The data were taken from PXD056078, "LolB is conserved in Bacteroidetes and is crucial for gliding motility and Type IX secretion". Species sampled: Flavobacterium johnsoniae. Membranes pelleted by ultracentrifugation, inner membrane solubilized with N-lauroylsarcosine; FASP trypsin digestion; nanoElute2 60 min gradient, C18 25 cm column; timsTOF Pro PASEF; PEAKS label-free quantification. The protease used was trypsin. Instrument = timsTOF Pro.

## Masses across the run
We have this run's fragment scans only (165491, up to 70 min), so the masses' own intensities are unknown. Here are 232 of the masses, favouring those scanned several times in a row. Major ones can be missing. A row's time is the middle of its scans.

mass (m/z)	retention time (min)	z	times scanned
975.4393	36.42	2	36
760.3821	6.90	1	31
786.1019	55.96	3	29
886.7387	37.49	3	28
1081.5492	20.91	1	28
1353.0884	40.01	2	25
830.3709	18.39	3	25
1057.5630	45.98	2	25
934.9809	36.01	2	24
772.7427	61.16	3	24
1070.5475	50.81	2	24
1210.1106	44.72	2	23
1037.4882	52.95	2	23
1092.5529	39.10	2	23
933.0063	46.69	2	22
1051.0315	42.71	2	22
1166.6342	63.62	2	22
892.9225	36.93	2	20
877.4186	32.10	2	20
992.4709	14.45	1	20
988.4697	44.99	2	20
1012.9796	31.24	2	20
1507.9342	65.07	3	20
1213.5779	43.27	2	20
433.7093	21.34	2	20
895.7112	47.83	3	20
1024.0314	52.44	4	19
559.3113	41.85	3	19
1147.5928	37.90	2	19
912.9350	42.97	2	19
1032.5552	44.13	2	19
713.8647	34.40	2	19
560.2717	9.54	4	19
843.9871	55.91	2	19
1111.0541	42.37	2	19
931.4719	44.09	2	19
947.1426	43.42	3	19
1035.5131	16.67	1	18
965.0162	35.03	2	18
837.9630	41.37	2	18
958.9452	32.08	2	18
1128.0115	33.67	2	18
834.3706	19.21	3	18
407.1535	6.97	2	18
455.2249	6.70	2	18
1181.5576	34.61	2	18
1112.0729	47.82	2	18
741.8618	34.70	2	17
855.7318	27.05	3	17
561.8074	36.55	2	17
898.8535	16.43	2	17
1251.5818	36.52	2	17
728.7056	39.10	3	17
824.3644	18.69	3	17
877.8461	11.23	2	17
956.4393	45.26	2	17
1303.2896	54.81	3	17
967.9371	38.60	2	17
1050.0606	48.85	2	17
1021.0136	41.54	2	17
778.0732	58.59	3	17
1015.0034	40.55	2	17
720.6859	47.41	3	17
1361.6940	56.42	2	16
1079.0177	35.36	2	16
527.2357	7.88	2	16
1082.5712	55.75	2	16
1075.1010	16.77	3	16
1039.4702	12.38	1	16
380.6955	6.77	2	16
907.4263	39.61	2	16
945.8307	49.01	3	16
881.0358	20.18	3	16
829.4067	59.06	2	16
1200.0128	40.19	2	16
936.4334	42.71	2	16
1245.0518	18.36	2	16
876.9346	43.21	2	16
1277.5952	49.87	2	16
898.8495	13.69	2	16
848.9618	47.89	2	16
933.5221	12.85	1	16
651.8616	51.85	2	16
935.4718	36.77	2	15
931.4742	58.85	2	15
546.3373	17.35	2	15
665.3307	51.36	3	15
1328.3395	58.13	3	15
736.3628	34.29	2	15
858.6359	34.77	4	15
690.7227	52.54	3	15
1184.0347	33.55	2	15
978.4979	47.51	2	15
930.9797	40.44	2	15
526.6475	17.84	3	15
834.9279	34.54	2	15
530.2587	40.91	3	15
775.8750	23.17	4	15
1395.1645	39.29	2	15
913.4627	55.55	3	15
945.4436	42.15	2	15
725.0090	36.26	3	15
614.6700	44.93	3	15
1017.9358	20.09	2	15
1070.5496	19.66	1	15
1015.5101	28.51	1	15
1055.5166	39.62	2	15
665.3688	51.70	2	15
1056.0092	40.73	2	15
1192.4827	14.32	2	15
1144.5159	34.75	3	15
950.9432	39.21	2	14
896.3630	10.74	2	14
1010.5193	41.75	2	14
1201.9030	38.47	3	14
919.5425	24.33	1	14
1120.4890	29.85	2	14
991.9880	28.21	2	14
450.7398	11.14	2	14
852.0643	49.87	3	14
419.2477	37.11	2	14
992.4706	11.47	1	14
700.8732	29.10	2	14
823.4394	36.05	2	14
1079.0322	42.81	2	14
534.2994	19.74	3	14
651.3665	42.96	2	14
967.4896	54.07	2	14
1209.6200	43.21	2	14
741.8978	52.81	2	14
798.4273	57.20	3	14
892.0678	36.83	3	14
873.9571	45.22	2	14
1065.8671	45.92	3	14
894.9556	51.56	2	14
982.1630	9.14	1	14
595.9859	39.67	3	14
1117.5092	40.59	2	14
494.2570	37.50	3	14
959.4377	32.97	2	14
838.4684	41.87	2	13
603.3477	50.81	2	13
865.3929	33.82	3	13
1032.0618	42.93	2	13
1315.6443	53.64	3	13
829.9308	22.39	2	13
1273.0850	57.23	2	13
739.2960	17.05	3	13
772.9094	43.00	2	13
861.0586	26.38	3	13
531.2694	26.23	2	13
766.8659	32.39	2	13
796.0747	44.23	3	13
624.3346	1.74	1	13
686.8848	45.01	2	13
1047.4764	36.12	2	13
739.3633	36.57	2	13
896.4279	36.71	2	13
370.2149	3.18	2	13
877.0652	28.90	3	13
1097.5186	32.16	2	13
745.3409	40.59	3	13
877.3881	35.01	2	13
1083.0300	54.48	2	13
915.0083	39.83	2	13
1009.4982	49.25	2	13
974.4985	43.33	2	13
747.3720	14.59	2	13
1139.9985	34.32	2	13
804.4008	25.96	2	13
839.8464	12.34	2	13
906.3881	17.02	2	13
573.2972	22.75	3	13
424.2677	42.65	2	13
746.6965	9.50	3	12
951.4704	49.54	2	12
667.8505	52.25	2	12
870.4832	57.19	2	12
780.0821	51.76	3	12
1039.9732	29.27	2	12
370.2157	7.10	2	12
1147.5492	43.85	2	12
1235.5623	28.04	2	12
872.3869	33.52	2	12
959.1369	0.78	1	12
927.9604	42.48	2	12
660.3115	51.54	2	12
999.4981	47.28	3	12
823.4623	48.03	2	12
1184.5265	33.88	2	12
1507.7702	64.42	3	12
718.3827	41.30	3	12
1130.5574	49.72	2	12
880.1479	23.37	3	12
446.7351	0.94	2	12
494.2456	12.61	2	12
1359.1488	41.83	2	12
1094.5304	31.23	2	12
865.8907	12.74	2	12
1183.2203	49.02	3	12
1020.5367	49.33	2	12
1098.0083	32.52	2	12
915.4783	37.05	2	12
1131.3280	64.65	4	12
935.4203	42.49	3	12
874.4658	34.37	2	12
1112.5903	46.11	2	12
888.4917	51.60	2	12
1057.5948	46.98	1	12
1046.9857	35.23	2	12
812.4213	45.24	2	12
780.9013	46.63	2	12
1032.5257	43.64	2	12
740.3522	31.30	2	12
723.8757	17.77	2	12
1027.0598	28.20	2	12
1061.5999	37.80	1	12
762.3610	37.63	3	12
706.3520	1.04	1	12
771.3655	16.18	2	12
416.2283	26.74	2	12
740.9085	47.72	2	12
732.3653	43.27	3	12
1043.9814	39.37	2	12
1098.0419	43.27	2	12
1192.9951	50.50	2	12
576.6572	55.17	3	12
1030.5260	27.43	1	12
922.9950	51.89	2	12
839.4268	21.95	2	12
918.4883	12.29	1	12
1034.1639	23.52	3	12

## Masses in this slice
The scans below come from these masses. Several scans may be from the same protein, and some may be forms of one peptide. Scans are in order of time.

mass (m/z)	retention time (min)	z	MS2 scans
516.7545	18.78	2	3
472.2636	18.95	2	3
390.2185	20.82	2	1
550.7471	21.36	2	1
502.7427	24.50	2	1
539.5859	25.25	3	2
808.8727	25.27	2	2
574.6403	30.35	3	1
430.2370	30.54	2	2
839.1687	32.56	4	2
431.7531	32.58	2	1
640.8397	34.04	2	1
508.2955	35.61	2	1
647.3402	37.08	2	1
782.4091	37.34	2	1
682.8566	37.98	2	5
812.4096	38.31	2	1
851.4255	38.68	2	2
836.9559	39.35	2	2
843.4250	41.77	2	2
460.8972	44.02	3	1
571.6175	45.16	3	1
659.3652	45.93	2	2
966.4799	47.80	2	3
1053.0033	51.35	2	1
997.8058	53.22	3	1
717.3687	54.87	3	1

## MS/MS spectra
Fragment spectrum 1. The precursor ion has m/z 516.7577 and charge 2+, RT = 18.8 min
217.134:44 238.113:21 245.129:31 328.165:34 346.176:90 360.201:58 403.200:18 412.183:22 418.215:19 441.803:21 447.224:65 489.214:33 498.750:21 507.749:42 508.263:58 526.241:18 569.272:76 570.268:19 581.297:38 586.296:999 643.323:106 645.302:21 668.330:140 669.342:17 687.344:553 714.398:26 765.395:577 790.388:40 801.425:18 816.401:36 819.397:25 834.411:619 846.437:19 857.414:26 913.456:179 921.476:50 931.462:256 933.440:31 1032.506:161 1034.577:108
Identified fragments:
360.201  y(3)+ +NAR
586.296  y(5)+ +PE
687.344  y(6)+ +T
834.411  y(7)+ +F
931.462  y(8)+ +P
346.176  b(3)+ +TPF
447.224  b(4)+ +T
569.272  y(5)-NH3+
816.401  y(7)-H2O+
913.456  y(8)-H2O+
328.165  b(3)-H2O+
507.749  p-H2O++
1032.506  p+
217.134  internal PF-CO
245.129  internal PF
412.183  internal PENA
Call: TPFTPENAR (99%)

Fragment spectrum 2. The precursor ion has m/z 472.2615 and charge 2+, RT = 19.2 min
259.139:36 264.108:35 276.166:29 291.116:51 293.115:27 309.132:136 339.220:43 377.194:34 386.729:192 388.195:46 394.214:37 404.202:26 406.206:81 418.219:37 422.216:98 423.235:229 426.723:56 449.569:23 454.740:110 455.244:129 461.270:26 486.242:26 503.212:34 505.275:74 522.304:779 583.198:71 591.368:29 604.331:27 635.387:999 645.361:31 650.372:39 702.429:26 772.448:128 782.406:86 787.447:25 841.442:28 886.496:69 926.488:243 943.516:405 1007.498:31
Identified fragments:
276.166  y(2)+ +TR
423.235  y(3)+ +F
522.304  y(4)+ +V
635.387  y(5)+ +L
772.448  y(6)+ +H
386.729  y(6)++
886.496  y(7)+ +N
309.132  b(3)+ +GNH
422.216  b(4)+ +L
259.139  y(2)-NH3+
406.206  y(3)-NH3+
505.275  y(4)-NH3+
291.116  b(3)-H2O+
404.202  b(4)-H2O+
943.516  p+
Call: GNHLVFTR (99%)

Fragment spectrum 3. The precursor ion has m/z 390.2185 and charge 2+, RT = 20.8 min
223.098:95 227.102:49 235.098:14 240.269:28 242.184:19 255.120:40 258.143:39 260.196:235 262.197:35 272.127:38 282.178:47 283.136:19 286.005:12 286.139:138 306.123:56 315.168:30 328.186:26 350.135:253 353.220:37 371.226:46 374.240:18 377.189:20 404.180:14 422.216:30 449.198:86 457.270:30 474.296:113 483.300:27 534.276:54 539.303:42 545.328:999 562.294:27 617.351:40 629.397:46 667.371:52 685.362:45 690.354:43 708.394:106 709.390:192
Identified fragments:
260.196  y(2)+ +IK
474.296  y(4)+ +DV
545.328  y(5)+ +A
708.394  y(6)+ +Y
242.184  y(2)-H2O+
457.270  y(4)-NH3+
286.139  internal ADV
328.186  internal DVI
350.135  internal YAD
Call: AYADVIK (95%)

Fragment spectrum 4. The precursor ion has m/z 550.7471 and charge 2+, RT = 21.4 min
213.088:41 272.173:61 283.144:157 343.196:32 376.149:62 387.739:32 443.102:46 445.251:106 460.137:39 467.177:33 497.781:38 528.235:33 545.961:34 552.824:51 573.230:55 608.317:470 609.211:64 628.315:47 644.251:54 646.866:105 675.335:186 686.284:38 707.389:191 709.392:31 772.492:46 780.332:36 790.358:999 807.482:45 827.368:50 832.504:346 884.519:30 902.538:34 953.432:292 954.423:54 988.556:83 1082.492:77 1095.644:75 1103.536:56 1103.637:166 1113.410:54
Identified fragments:
675.335  y(6)+
790.358  y(7)+ +D
953.432  y(8)+ +Y
283.144  a(2)+
Call: FYDNDDLAK (90%)

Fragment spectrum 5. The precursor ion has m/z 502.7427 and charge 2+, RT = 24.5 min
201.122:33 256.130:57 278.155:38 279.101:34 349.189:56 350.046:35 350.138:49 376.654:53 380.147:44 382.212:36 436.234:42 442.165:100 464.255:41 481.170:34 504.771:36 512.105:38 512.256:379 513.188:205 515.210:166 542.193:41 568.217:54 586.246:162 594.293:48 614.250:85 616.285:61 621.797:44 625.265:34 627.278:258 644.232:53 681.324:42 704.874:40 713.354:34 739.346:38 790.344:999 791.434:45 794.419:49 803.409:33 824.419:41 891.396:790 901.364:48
Identified fragments:
278.155  y(2)+ +MK
349.189  y(3)+ +A
512.256  y(4)+ +Y
627.278  y(5)+ +D
790.344  y(6)+ +Y
891.396  y(7)+ +T
350.138  internal DYA
380.147  internal TYD
442.165  internal YDY
Call: ITYDYAMK (99%)

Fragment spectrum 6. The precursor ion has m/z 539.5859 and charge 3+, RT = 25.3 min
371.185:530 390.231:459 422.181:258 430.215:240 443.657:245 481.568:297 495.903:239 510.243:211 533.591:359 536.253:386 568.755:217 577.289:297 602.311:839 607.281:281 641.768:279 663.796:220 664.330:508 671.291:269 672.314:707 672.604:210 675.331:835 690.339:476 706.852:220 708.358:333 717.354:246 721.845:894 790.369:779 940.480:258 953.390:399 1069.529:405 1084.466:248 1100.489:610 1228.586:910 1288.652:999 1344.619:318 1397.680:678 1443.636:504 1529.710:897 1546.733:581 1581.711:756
Identified fragments:
675.331  y(6)+
1100.489  y(9)+ +FYD
1228.586  y(10)+ +K
672.314  y(11)++ +D
721.845  y(12)++ +V
481.568  y(12)+++
1529.710  y(13)+ +S
664.330  b(6)+
663.796  y(11)-NH3++
Call: SSVDKFYDNDDLAK (99%)

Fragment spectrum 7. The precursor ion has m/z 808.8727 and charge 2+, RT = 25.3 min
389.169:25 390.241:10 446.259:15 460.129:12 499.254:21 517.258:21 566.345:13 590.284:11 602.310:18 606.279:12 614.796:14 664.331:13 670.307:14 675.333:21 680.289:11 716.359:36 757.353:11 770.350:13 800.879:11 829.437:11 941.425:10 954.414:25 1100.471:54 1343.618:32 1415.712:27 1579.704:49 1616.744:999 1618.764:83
The same neutral mass as scan 6, in a different charge state and at about the same time. Recurring here: scan 6's b(6)+, y(6)+ and y(9)+.
Identified fragments:
446.259  y(4)+
675.333  y(6)+ +ND
1100.471  y(9)+ +FYD
614.796  y(10)++ +K
1343.618  y(11)+ +D
389.169  b(4)+
517.258  b(5)+ +K
664.331  b(6)+ +F
606.279  y(10)-NH3++
499.254  b(5)-H2O+
1616.744  p+
Call: SSVDKFYDNDDLAK (90%)

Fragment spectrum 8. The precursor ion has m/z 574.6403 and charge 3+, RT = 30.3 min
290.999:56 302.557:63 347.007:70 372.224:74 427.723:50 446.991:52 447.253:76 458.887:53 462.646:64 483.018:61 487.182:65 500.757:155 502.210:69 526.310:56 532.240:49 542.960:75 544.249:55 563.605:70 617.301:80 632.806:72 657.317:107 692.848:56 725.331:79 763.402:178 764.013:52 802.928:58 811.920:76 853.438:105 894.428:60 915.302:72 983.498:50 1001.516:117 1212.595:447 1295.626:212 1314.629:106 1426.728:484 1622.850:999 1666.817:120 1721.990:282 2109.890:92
Identified fragments:
447.253  y(4)+
853.438  y(7)+ +KDY
500.757  y(8)++ +F
1212.595  y(10)+ +PD
657.317  y(11)++ +T
1426.728  y(12)+ +I
763.402  y(13)++ +V
1622.850  y(14)+ +P
811.920  y(14)++
983.498  y(8)-NH3+
1295.626  y(11)-H2O+
802.928  y(14)-H2O++
Call: VPVITPDFKDYKDGK (99%)

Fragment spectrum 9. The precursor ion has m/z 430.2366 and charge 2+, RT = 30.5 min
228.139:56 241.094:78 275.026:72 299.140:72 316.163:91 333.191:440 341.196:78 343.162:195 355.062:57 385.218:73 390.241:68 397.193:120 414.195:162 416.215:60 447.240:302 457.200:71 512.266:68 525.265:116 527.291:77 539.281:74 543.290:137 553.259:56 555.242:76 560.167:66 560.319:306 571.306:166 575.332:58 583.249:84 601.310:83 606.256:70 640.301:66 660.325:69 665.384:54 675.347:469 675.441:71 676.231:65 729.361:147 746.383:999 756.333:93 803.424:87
Identified fragments:
333.191  y(2)+ +WK
447.240  y(3)+ +N
560.319  y(4)+ +L
675.347  y(5)+ +D
746.383  y(6)+ +A
527.291  b(5)+
316.163  y(2)-NH3+
543.290  y(4)-NH3+
729.361  y(6)-NH3+
343.162  internal DLN
Call: LADLNWK (99%)

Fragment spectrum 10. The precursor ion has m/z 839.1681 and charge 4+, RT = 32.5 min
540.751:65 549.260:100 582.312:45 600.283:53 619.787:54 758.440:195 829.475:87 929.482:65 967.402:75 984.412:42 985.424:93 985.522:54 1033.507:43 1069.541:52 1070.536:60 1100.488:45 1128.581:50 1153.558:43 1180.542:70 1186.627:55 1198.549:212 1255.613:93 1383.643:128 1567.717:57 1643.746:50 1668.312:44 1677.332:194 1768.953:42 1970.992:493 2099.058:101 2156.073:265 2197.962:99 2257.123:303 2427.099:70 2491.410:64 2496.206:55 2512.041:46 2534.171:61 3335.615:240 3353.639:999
Identified fragments: -
Call: no peptide assigned

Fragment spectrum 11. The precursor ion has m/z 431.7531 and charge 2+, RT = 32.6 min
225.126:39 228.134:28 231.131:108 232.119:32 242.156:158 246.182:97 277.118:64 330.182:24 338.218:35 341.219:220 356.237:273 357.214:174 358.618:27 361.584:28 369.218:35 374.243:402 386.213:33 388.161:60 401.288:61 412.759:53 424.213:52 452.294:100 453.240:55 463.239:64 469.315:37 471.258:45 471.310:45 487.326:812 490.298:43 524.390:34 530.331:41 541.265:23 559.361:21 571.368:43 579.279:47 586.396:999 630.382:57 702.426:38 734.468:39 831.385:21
Identified fragments:
246.182  y(2)+ +VK
374.243  y(3)+ +Q
487.326  y(4)+ +I
586.396  y(5)+ +V
277.118  b(2)+ +EF
357.214  y(3)-NH3+
469.315  y(4)-H2O+
471.258  b(4)-H2O+
228.134  internal QV
341.219  internal VIQ
Call: EFVIQVK (95%)

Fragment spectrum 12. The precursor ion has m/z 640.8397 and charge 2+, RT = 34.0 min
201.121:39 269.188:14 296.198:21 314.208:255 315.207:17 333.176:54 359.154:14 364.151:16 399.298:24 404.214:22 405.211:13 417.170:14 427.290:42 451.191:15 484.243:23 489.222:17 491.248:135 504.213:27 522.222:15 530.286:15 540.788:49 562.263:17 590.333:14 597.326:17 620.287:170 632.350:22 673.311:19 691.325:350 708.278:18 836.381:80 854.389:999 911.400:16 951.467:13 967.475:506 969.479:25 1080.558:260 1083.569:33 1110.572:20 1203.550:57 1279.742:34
Identified fragments:
333.176  y(3)+ +EGK
404.214  y(4)+ +A
491.248  y(5)+ +S
620.287  y(6)+ +E
691.325  y(7)+ +A
854.389  y(8)+ +Y
967.475  y(9)+ +I
484.243  y(9)++
1080.558  y(10)+ +L
540.788  y(10)++
597.326  y(11)++ +I
201.121  b(2)+ +SI
314.208  b(3)+ +L
427.290  b(4)+ +I
673.311  y(7)-H2O+
836.381  y(8)-H2O+
296.198  b(3)-H2O+
399.298  a(4)+
359.154  internal AESA
364.151  internal YAE
Call: SILIYAESAEGK (99%)

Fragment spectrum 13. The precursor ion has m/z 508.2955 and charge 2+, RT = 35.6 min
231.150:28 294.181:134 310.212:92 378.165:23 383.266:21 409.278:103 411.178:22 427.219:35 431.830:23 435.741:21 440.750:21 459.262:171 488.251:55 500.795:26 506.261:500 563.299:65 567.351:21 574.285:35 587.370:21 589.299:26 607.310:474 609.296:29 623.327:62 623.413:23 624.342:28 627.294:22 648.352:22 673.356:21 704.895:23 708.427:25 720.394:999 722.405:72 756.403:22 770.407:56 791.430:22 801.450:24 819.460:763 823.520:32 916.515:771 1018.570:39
Compared with scan 8, this peptide measures about 706.32 Da lighter. Shifted by that mass: scan 8's y(10)+ to 506.261 (y(4)+ here), y(12)+ to 720.394 (y(6)+ here), y(14)+ to 916.515 (y(8)+ here).
Identified fragments:
294.181  y(2)+ +FK
506.261  y(4)+ +PD
607.310  y(5)+ +T
720.394  y(6)+ +I
819.460  y(7)+ +V
916.515  y(8)+ +P
409.278  b(4)+
722.405  b(7)+ +TPD
488.251  y(4)-H2O+
589.299  y(5)-H2O+
801.450  y(7)-H2O+
310.212  internal PVI
427.219  internal ITPD
Call: VPVITPDFK (99%)

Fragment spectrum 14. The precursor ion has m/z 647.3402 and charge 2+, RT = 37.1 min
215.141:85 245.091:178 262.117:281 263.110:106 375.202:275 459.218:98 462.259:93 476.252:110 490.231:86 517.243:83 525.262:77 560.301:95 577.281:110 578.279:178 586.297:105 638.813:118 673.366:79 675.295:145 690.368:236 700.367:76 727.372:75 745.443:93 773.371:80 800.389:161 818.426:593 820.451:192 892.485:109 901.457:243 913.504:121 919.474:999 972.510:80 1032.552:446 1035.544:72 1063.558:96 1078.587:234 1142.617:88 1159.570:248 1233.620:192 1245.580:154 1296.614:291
Identified fragments:
462.259  y(4)+
577.281  y(5)+ +D
690.368  y(6)+ +I
818.426  y(7)+ +Q
919.474  y(8)+ +T
1032.552  y(9)+ +I
262.117  b(2)+ +FN
375.202  b(3)+ +I
476.252  b(4)+ +T
901.457  y(8)-H2O+
245.091  b(2)-NH3+
459.218  b(4)-NH3+
586.297  b(5)-H2O+
700.367  b(6)-NH3+
215.141  internal IT
Call: FNITQIDTDVK (99%)

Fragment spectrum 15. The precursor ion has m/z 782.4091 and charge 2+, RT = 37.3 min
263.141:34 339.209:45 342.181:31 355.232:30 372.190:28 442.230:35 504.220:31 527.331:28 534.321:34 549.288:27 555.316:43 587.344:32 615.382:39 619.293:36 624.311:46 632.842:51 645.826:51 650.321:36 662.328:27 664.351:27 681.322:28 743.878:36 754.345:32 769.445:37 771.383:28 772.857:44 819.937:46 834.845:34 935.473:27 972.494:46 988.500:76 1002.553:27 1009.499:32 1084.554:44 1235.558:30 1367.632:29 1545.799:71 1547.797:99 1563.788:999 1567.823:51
Identified fragments:
549.288  y(5)+
1009.499  y(9)+
442.230  b(4)+
555.316  b(5)+ +L
771.383  b(7)+ +SE
662.328  y(6)-H2O+
1084.554  b(10)-H2O+
1563.788  p+
Call: KPSELSELMSISDK (90%)

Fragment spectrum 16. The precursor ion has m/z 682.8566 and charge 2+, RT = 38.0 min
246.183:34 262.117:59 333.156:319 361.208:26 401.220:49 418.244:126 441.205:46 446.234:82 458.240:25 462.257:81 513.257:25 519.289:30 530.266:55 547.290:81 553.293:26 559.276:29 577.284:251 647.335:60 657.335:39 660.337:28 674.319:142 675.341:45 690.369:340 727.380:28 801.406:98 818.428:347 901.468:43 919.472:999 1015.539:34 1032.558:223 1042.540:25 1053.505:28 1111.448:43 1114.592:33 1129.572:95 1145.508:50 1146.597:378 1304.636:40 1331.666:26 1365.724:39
Compared with scan 14, this peptide measures about 71.03 Da heavier. Recurring here: that scan's y(4)+, y(5)+, y(6)+, y(7)+, y(8)+ and y(9)+. Shifted by that mass: that scan's b(2)+ to 333.156 (b(3)+ here), b(3)+ to 446.234 (b(4)+ here), b(4)+ to 547.290 (b(5)+ here).
Identified fragments:
246.183  y(2)+ +VK
361.208  y(3)+ +D
462.257  y(4)+ +T
577.284  y(5)+ +D
690.369  y(6)+ +I
818.428  y(7)+ +Q
919.472  y(8)+ +T
1032.558  y(9)+ +I
1146.597  y(10)+ +N
647.335  y(11)++ +F
333.156  b(3)+ +AFN
446.234  b(4)+ +I
547.290  b(5)+ +T
675.341  b(6)+ +Q
559.276  y(5)-H2O+
801.406  y(7)-NH3+
901.468  y(8)-H2O+
1015.539  y(9)-NH3+
1129.572  y(10)-NH3+
530.266  b(5)-NH3+
657.335  b(6)-H2O+
418.244  a(4)+
519.289  a(5)+
262.117  internal FN
Call: AFNITQIDTDVK (99%)

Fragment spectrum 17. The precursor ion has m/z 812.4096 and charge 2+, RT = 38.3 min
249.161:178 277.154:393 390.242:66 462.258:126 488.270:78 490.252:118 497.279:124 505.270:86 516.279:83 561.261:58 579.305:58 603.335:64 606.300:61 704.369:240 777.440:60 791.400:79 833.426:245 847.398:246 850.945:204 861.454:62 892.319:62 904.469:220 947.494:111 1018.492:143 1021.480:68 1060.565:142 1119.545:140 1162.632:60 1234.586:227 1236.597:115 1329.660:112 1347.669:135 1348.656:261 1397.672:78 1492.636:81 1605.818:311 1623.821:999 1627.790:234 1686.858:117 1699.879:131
Identified fragments:
490.252  y(4)+
603.335  y(5)+ +I
704.369  y(6)+ +T
833.426  y(7)+ +E
904.469  y(8)+ +A
1018.492  y(9)+ +N
1119.545  y(10)+ +T
1234.586  y(11)+ +D
1347.669  y(12)+ +I
277.154  b(2)+ +YI
390.242  b(3)+ +I
505.270  b(4)+ +D
791.400  b(7)+ +TNA
1021.480  b(9)+ +ET
1329.660  y(12)-H2O+
249.161  a(2)+
1623.821  p+
Call: YIIDTNAETIDDLK (99%)

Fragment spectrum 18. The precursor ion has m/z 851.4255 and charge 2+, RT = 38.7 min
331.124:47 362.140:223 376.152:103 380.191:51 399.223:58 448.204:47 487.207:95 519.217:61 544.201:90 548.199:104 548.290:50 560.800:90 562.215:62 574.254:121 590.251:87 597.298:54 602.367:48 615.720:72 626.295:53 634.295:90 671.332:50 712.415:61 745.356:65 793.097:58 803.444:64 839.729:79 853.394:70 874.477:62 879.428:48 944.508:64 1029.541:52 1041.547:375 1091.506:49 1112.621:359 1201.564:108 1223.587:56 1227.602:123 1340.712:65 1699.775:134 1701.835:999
Identified fragments:
944.508  y(9)+
1340.712  y(13)+
362.140  b(3)+ +DVM[+15.9949]
590.251  b(5)+ +ID
671.332  y(6)-H2O+
548.290  y(11)-NH3++
1701.835  p+
376.152  internal M[+15.9949]ID
Call: DVM[+15.9949]IDAPAAIDDAQLK (90%)

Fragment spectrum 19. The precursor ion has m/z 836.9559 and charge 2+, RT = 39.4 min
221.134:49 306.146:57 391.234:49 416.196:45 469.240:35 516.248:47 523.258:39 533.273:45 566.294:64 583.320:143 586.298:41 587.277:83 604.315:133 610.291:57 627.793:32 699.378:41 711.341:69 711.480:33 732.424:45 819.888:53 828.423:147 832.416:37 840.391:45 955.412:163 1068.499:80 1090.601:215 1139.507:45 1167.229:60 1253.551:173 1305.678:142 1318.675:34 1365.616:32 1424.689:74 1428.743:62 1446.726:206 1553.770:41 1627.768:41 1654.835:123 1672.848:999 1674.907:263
Identified fragments:
732.424  y(6)+
1318.675  y(11)+
1446.726  y(12)+ +Q
583.320  b(5)+
566.294  b(5)-NH3+
Call: ILQNNPNFETTILR (90%)
Apparently also in the isolation window: TFGINALDETSGYQR, 2+, precursor 836.40. Ions: b(3)+ 306.146, b(5)+ 533.273, y(5)+ 610.291, y(6)+ 711.341, b(8)+ 832.416, y(8)+ 955.412, y(9)+ 1068.499

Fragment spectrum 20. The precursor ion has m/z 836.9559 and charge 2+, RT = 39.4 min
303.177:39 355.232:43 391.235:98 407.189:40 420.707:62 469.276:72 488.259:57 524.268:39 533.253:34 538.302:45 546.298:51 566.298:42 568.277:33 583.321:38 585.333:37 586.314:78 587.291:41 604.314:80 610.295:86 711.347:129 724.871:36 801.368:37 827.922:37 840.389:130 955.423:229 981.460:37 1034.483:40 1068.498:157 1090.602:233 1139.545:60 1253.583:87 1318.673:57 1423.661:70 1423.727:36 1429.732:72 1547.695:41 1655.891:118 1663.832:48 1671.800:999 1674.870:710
Identified fragments:
1090.602  y(9)+
1318.673  y(11)+ +NN
355.232  b(3)+ +ILQ
469.276  b(4)+ +N
583.321  b(5)+ +N
488.259  y(8)-H2O++
1429.732  y(12)-NH3+
566.298  b(5)-NH3+
Call: ILQNNPNFETTILR (60%)

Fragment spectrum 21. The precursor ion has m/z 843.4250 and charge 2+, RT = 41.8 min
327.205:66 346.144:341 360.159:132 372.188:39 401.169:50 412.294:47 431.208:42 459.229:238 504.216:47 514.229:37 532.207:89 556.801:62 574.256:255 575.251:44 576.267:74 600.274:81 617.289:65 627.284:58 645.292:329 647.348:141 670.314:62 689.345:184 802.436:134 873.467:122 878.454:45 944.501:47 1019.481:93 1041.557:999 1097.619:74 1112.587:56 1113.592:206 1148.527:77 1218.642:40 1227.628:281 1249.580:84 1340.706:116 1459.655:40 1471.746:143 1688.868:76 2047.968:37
Against scan 18, the neutral mass is about 16.00 Da lighter. Recurring here: that scan's y(9)+ and y(13)+. Moved by the same mass: scan 18's b(3)+ to 346.144, b(5)+ to 574.256.
Identified fragments:
689.345  y(6)+
802.436  y(7)+ +I
873.467  y(8)+ +A
944.501  y(9)+ +A
1041.557  y(10)+ +P
1112.587  y(11)+ +A
556.801  y(11)++
1227.628  y(12)+ +D
1340.706  y(13)+ +I
1471.746  y(14)+ +M
346.144  b(3)+ +DVM
459.229  b(4)+ +I
574.256  b(5)+ +D
645.292  b(6)+ +A
627.284  b(6)-H2O+
360.159  internal MID
Call: DVMIDAPAAIDDAQLK (99%)

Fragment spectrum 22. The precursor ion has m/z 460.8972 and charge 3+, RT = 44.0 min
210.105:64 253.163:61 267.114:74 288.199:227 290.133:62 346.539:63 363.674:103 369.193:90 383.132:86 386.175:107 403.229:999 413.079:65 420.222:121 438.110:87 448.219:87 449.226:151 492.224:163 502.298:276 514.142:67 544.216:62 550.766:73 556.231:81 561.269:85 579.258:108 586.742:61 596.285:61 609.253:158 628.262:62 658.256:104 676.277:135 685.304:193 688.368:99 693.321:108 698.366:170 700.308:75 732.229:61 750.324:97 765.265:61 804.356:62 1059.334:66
Identified fragments:
288.199  y(2)+ +LR
403.229  y(3)+ +D
502.298  y(4)+ +V
688.368  y(5)+ +W
448.219  b(4)+
579.258  b(5)+ +M
290.133  b(5)++
676.277  b(6)-NH3+
420.222  a(4)+
Call: DKGFMNWVDLR (99%)

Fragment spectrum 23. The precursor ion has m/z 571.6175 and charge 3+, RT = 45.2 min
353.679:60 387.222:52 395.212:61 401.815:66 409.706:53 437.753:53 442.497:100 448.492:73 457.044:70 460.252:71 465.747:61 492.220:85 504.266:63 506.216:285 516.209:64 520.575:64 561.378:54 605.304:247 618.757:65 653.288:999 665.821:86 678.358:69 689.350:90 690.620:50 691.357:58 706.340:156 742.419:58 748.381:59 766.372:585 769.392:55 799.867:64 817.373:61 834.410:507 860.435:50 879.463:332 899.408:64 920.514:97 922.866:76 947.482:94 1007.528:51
Identified fragments:
506.216  y(4)+
653.288  y(5)+ +F
766.372  y(6)+ +I
879.463  y(7)+ +L
1007.528  y(8)+ +Q
504.266  y(8)++
492.220  b(4)+
605.304  b(5)+ +I
706.340  b(6)+ +T
353.679  b(6)++
834.410  b(7)+ +Q
947.482  b(8)+ +L
817.373  b(7)-NH3+
678.358  a(6)+
Call: DRYGITQLIFDESR (90%)

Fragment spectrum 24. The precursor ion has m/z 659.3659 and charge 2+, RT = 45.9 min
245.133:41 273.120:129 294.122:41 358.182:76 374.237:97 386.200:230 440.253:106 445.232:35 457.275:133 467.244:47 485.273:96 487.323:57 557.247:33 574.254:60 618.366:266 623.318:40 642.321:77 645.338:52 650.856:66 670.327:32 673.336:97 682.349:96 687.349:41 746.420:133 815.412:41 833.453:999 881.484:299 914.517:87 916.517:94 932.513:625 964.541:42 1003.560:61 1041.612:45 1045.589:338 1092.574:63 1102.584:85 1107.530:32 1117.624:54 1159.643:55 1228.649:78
Identified fragments:
374.237  y(3)+ +NIK
487.323  y(4)+ +L
618.366  y(5)+ +M
746.420  y(6)+ +Q
833.453  y(7)+ +S
932.513  y(8)+ +V
1045.589  y(9)+ +I
1159.643  y(10)+ +N
273.120  b(3)+ +TGN
386.200  b(4)+ +I
485.273  b(5)+ +V
914.517  y(8)-H2O+
682.349  b(7)-H2O+
457.275  a(5)+
650.856  p-NH3++
245.133  internal ML
Call: TGNIVSQMLNIK (99%)

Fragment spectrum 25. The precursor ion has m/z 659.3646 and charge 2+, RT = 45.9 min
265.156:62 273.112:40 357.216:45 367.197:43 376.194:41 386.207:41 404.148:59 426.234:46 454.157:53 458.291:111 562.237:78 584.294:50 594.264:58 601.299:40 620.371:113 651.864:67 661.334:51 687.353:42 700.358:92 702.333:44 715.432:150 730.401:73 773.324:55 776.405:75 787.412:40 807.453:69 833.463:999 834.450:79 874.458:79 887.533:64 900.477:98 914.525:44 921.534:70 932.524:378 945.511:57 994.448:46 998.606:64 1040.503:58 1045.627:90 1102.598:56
The same precursor as scan 24 and at about the same time. The peaks in common include scan 24's b(4)+, y(7)+ and y(8)+.
Identified fragments:
833.463  y(7)+
932.524  y(8)+ +V
1045.627  y(9)+ +I
386.207  b(4)+
700.358  b(7)+ +VSQ
357.216  y(3)-NH3+
914.525  y(8)-H2O+
1040.503  b(10)-H2O+
Call: TGNIVSQMLNIK (90%)

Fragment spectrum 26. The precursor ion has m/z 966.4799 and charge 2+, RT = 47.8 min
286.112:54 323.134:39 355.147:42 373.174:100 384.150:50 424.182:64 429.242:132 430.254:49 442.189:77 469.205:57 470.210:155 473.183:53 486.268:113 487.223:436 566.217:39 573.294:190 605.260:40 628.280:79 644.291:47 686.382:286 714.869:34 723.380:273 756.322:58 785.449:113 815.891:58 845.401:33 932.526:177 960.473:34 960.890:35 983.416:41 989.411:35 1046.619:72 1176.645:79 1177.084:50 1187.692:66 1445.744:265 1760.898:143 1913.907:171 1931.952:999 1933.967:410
Identified fragments:
429.242  y(4)+
486.268  y(5)+ +G
573.294  y(6)+ +S
686.382  y(7)+ +L
785.449  y(8)+ +V
932.526  y(9)+ +F
1176.645  y(11)+ +MI
1445.744  y(14)+ +PGD
723.380  y(14)++
373.174  b(4)+
487.223  b(5)+ +N
756.322  b(8)+ +PGD
714.869  y(14)-NH3++
469.205  b(5)-H2O+
983.416  b(10)-NH3+
1931.952  p+
384.150  internal NPGD
Call: ATEANPGDMIFVLSGPANK (99%)

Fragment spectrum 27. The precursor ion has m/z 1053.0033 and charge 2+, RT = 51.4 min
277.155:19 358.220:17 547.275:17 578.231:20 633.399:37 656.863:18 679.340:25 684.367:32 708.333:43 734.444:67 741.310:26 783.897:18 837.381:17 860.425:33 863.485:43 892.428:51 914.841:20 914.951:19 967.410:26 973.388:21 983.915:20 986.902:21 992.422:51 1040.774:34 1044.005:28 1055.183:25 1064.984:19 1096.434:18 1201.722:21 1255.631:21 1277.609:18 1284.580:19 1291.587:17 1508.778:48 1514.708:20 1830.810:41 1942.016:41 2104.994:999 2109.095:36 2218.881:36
Identified fragments:
633.399  y(5)+
734.444  y(6)+ +T
863.485  y(7)+ +E
914.951  y(15)++
277.155  b(2)+ +YL
1044.005  p-H2O++
Call: YLSDLDFC[+57.0215]EVETPYLIK (90%)

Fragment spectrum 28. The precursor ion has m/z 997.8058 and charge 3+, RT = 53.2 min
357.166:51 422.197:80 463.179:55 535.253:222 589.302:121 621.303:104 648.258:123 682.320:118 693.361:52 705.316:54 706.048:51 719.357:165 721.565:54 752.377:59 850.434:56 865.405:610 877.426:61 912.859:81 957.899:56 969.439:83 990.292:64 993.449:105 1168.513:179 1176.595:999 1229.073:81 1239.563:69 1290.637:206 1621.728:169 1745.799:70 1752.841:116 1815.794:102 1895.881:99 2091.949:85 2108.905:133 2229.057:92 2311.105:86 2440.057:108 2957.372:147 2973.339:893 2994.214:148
Identified fragments:
693.361  y(6)+
865.405  y(8)+ +GD
1176.595  y(11)+ +PTL
1290.637  y(12)+ +N
719.357  y(13)++ +F
1752.841  y(16)+ +AED
1229.073  y(24)++
535.253  b(5)+
682.320  b(6)+ +F
969.439  b(9)+ +ESA
1168.513  b(12)+ +GAA
1239.563  b(13)+ +A
1815.794  b(18)+
2440.057  y(24)-NH3+
Call: NSYGIFESAGAAAAEDFNPTLGDNDFGIK (90%)

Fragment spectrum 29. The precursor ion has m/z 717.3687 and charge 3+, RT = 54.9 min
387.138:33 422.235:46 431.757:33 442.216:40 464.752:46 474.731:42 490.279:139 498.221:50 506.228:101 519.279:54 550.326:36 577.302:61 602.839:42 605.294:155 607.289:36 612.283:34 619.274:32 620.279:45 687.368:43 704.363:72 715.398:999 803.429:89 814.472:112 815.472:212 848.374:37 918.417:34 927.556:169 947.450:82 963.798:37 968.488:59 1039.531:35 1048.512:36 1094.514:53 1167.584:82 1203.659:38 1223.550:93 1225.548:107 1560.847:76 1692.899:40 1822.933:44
Identified fragments:
490.279  y(4)+
715.398  y(6)+ +PQ
814.472  y(7)+ +V
927.556  y(8)+ +I
1203.659  y(10)+ +FE
506.228  b(5)+
605.294  b(6)+ +V
704.363  b(7)+ +V
947.450  b(10)+ +GDA
1094.514  b(11)+ +F
1223.550  b(12)+ +E
577.302  a(6)+
Call: VADYGVVGDAFEIVPQLTEK (90%)

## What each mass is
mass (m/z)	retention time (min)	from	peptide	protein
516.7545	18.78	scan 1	TPFTPENAR	Fjoh_4905
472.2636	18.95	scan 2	GNHLVFTR	Fjoh_4905
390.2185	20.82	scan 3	AYADVIK	Electron transfer flavoprotein, alpha subunit (A5FJW0)
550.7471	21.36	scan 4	FYDNDDLAK	aspS
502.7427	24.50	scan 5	ITYDYAMK	aspS
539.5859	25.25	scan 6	SSVDKFYDNDDLAK	aspS
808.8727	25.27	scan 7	SSVDKFYDNDDLAK	aspS
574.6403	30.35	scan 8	VPVITPDFKDYKDGK	Fjoh_4905
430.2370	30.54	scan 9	LADLNWK	Fjoh_4905
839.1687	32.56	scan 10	unlabelled	-
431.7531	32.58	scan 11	EFVIQVK	aspS
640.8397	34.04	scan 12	SILIYAESAEGK	Electron transfer flavoprotein, alpha subunit (A5FJW0)
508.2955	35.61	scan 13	VPVITPDFK	Fjoh_4905
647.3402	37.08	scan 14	FNITQIDTDVK	Electron transfer flavoprotein, alpha subunit (A5FJW0)
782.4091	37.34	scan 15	KPSELSELMSISDK	Fjoh_4905
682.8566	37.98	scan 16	AFNITQIDTDVK	Electron transfer flavoprotein, alpha subunit (A5FJW0)
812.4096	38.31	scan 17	YIIDTNAETIDDLK	Fjoh_4905
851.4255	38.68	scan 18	DVM[+15.9949]IDAPAAIDDAQLK	aspS
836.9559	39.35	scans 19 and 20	ILQNNPNFETTILR	NAD-dependent epimerase/dehydratase (A5FLL6)
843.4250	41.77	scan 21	DVMIDAPAAIDDAQLK	aspS
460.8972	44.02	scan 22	DKGFMNWVDLR	aspS
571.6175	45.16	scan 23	DRYGITQLIFDESR	aspS
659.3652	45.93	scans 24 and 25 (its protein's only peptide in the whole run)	TGNIVSQMLNIK	Uncharacterized protein (A0A1M5THH7) (rests on one peptide)
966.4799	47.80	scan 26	ATEANPGDMIFVLSGPANK	aspS
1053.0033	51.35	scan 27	YLSDLDFC[+57.0215]EVETPYLIK	aspS
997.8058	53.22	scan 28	NSYGIFESAGAAAAEDFNPTLGDNDFGIK	Electron transfer flavoprotein, alpha subunit (A5FJW0)
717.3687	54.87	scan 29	VADYGVVGDAFEIVPQLTEK	Electron transfer flavoprotein, alpha subunit (A5FJW0)

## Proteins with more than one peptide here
- Scans 1, 2, 8, 9, 13, 15 and 17: 7 peptides of UPF0246 protein Fjoh_4905 (Fjoh_4905, A5FA67). These scans cover residues 42-62, 69-77, 184-198, 216-229 and 245-252 of its 252 residues.
- Scans 3, 12, 14, 16, 28 and 29: 6 peptides of Electron transfer flavoprotein, alpha subunit (Fjoh_1473, A5FJW0). These scans cover residues 2-13, 72-78, 137-148, 155-183 and 294-313 of its 322 residues.
- Scans 4, 5, 6, 7, 11, 18, 21, 22, 23, 26 and 27: 9 peptides of Aspartate--tRNA ligase (aspS, A5FKJ2). These scans cover residues 30-54, 69-75, 154-170, 273-280, 362-375, 379-397 and 559-574 of its 583 residues.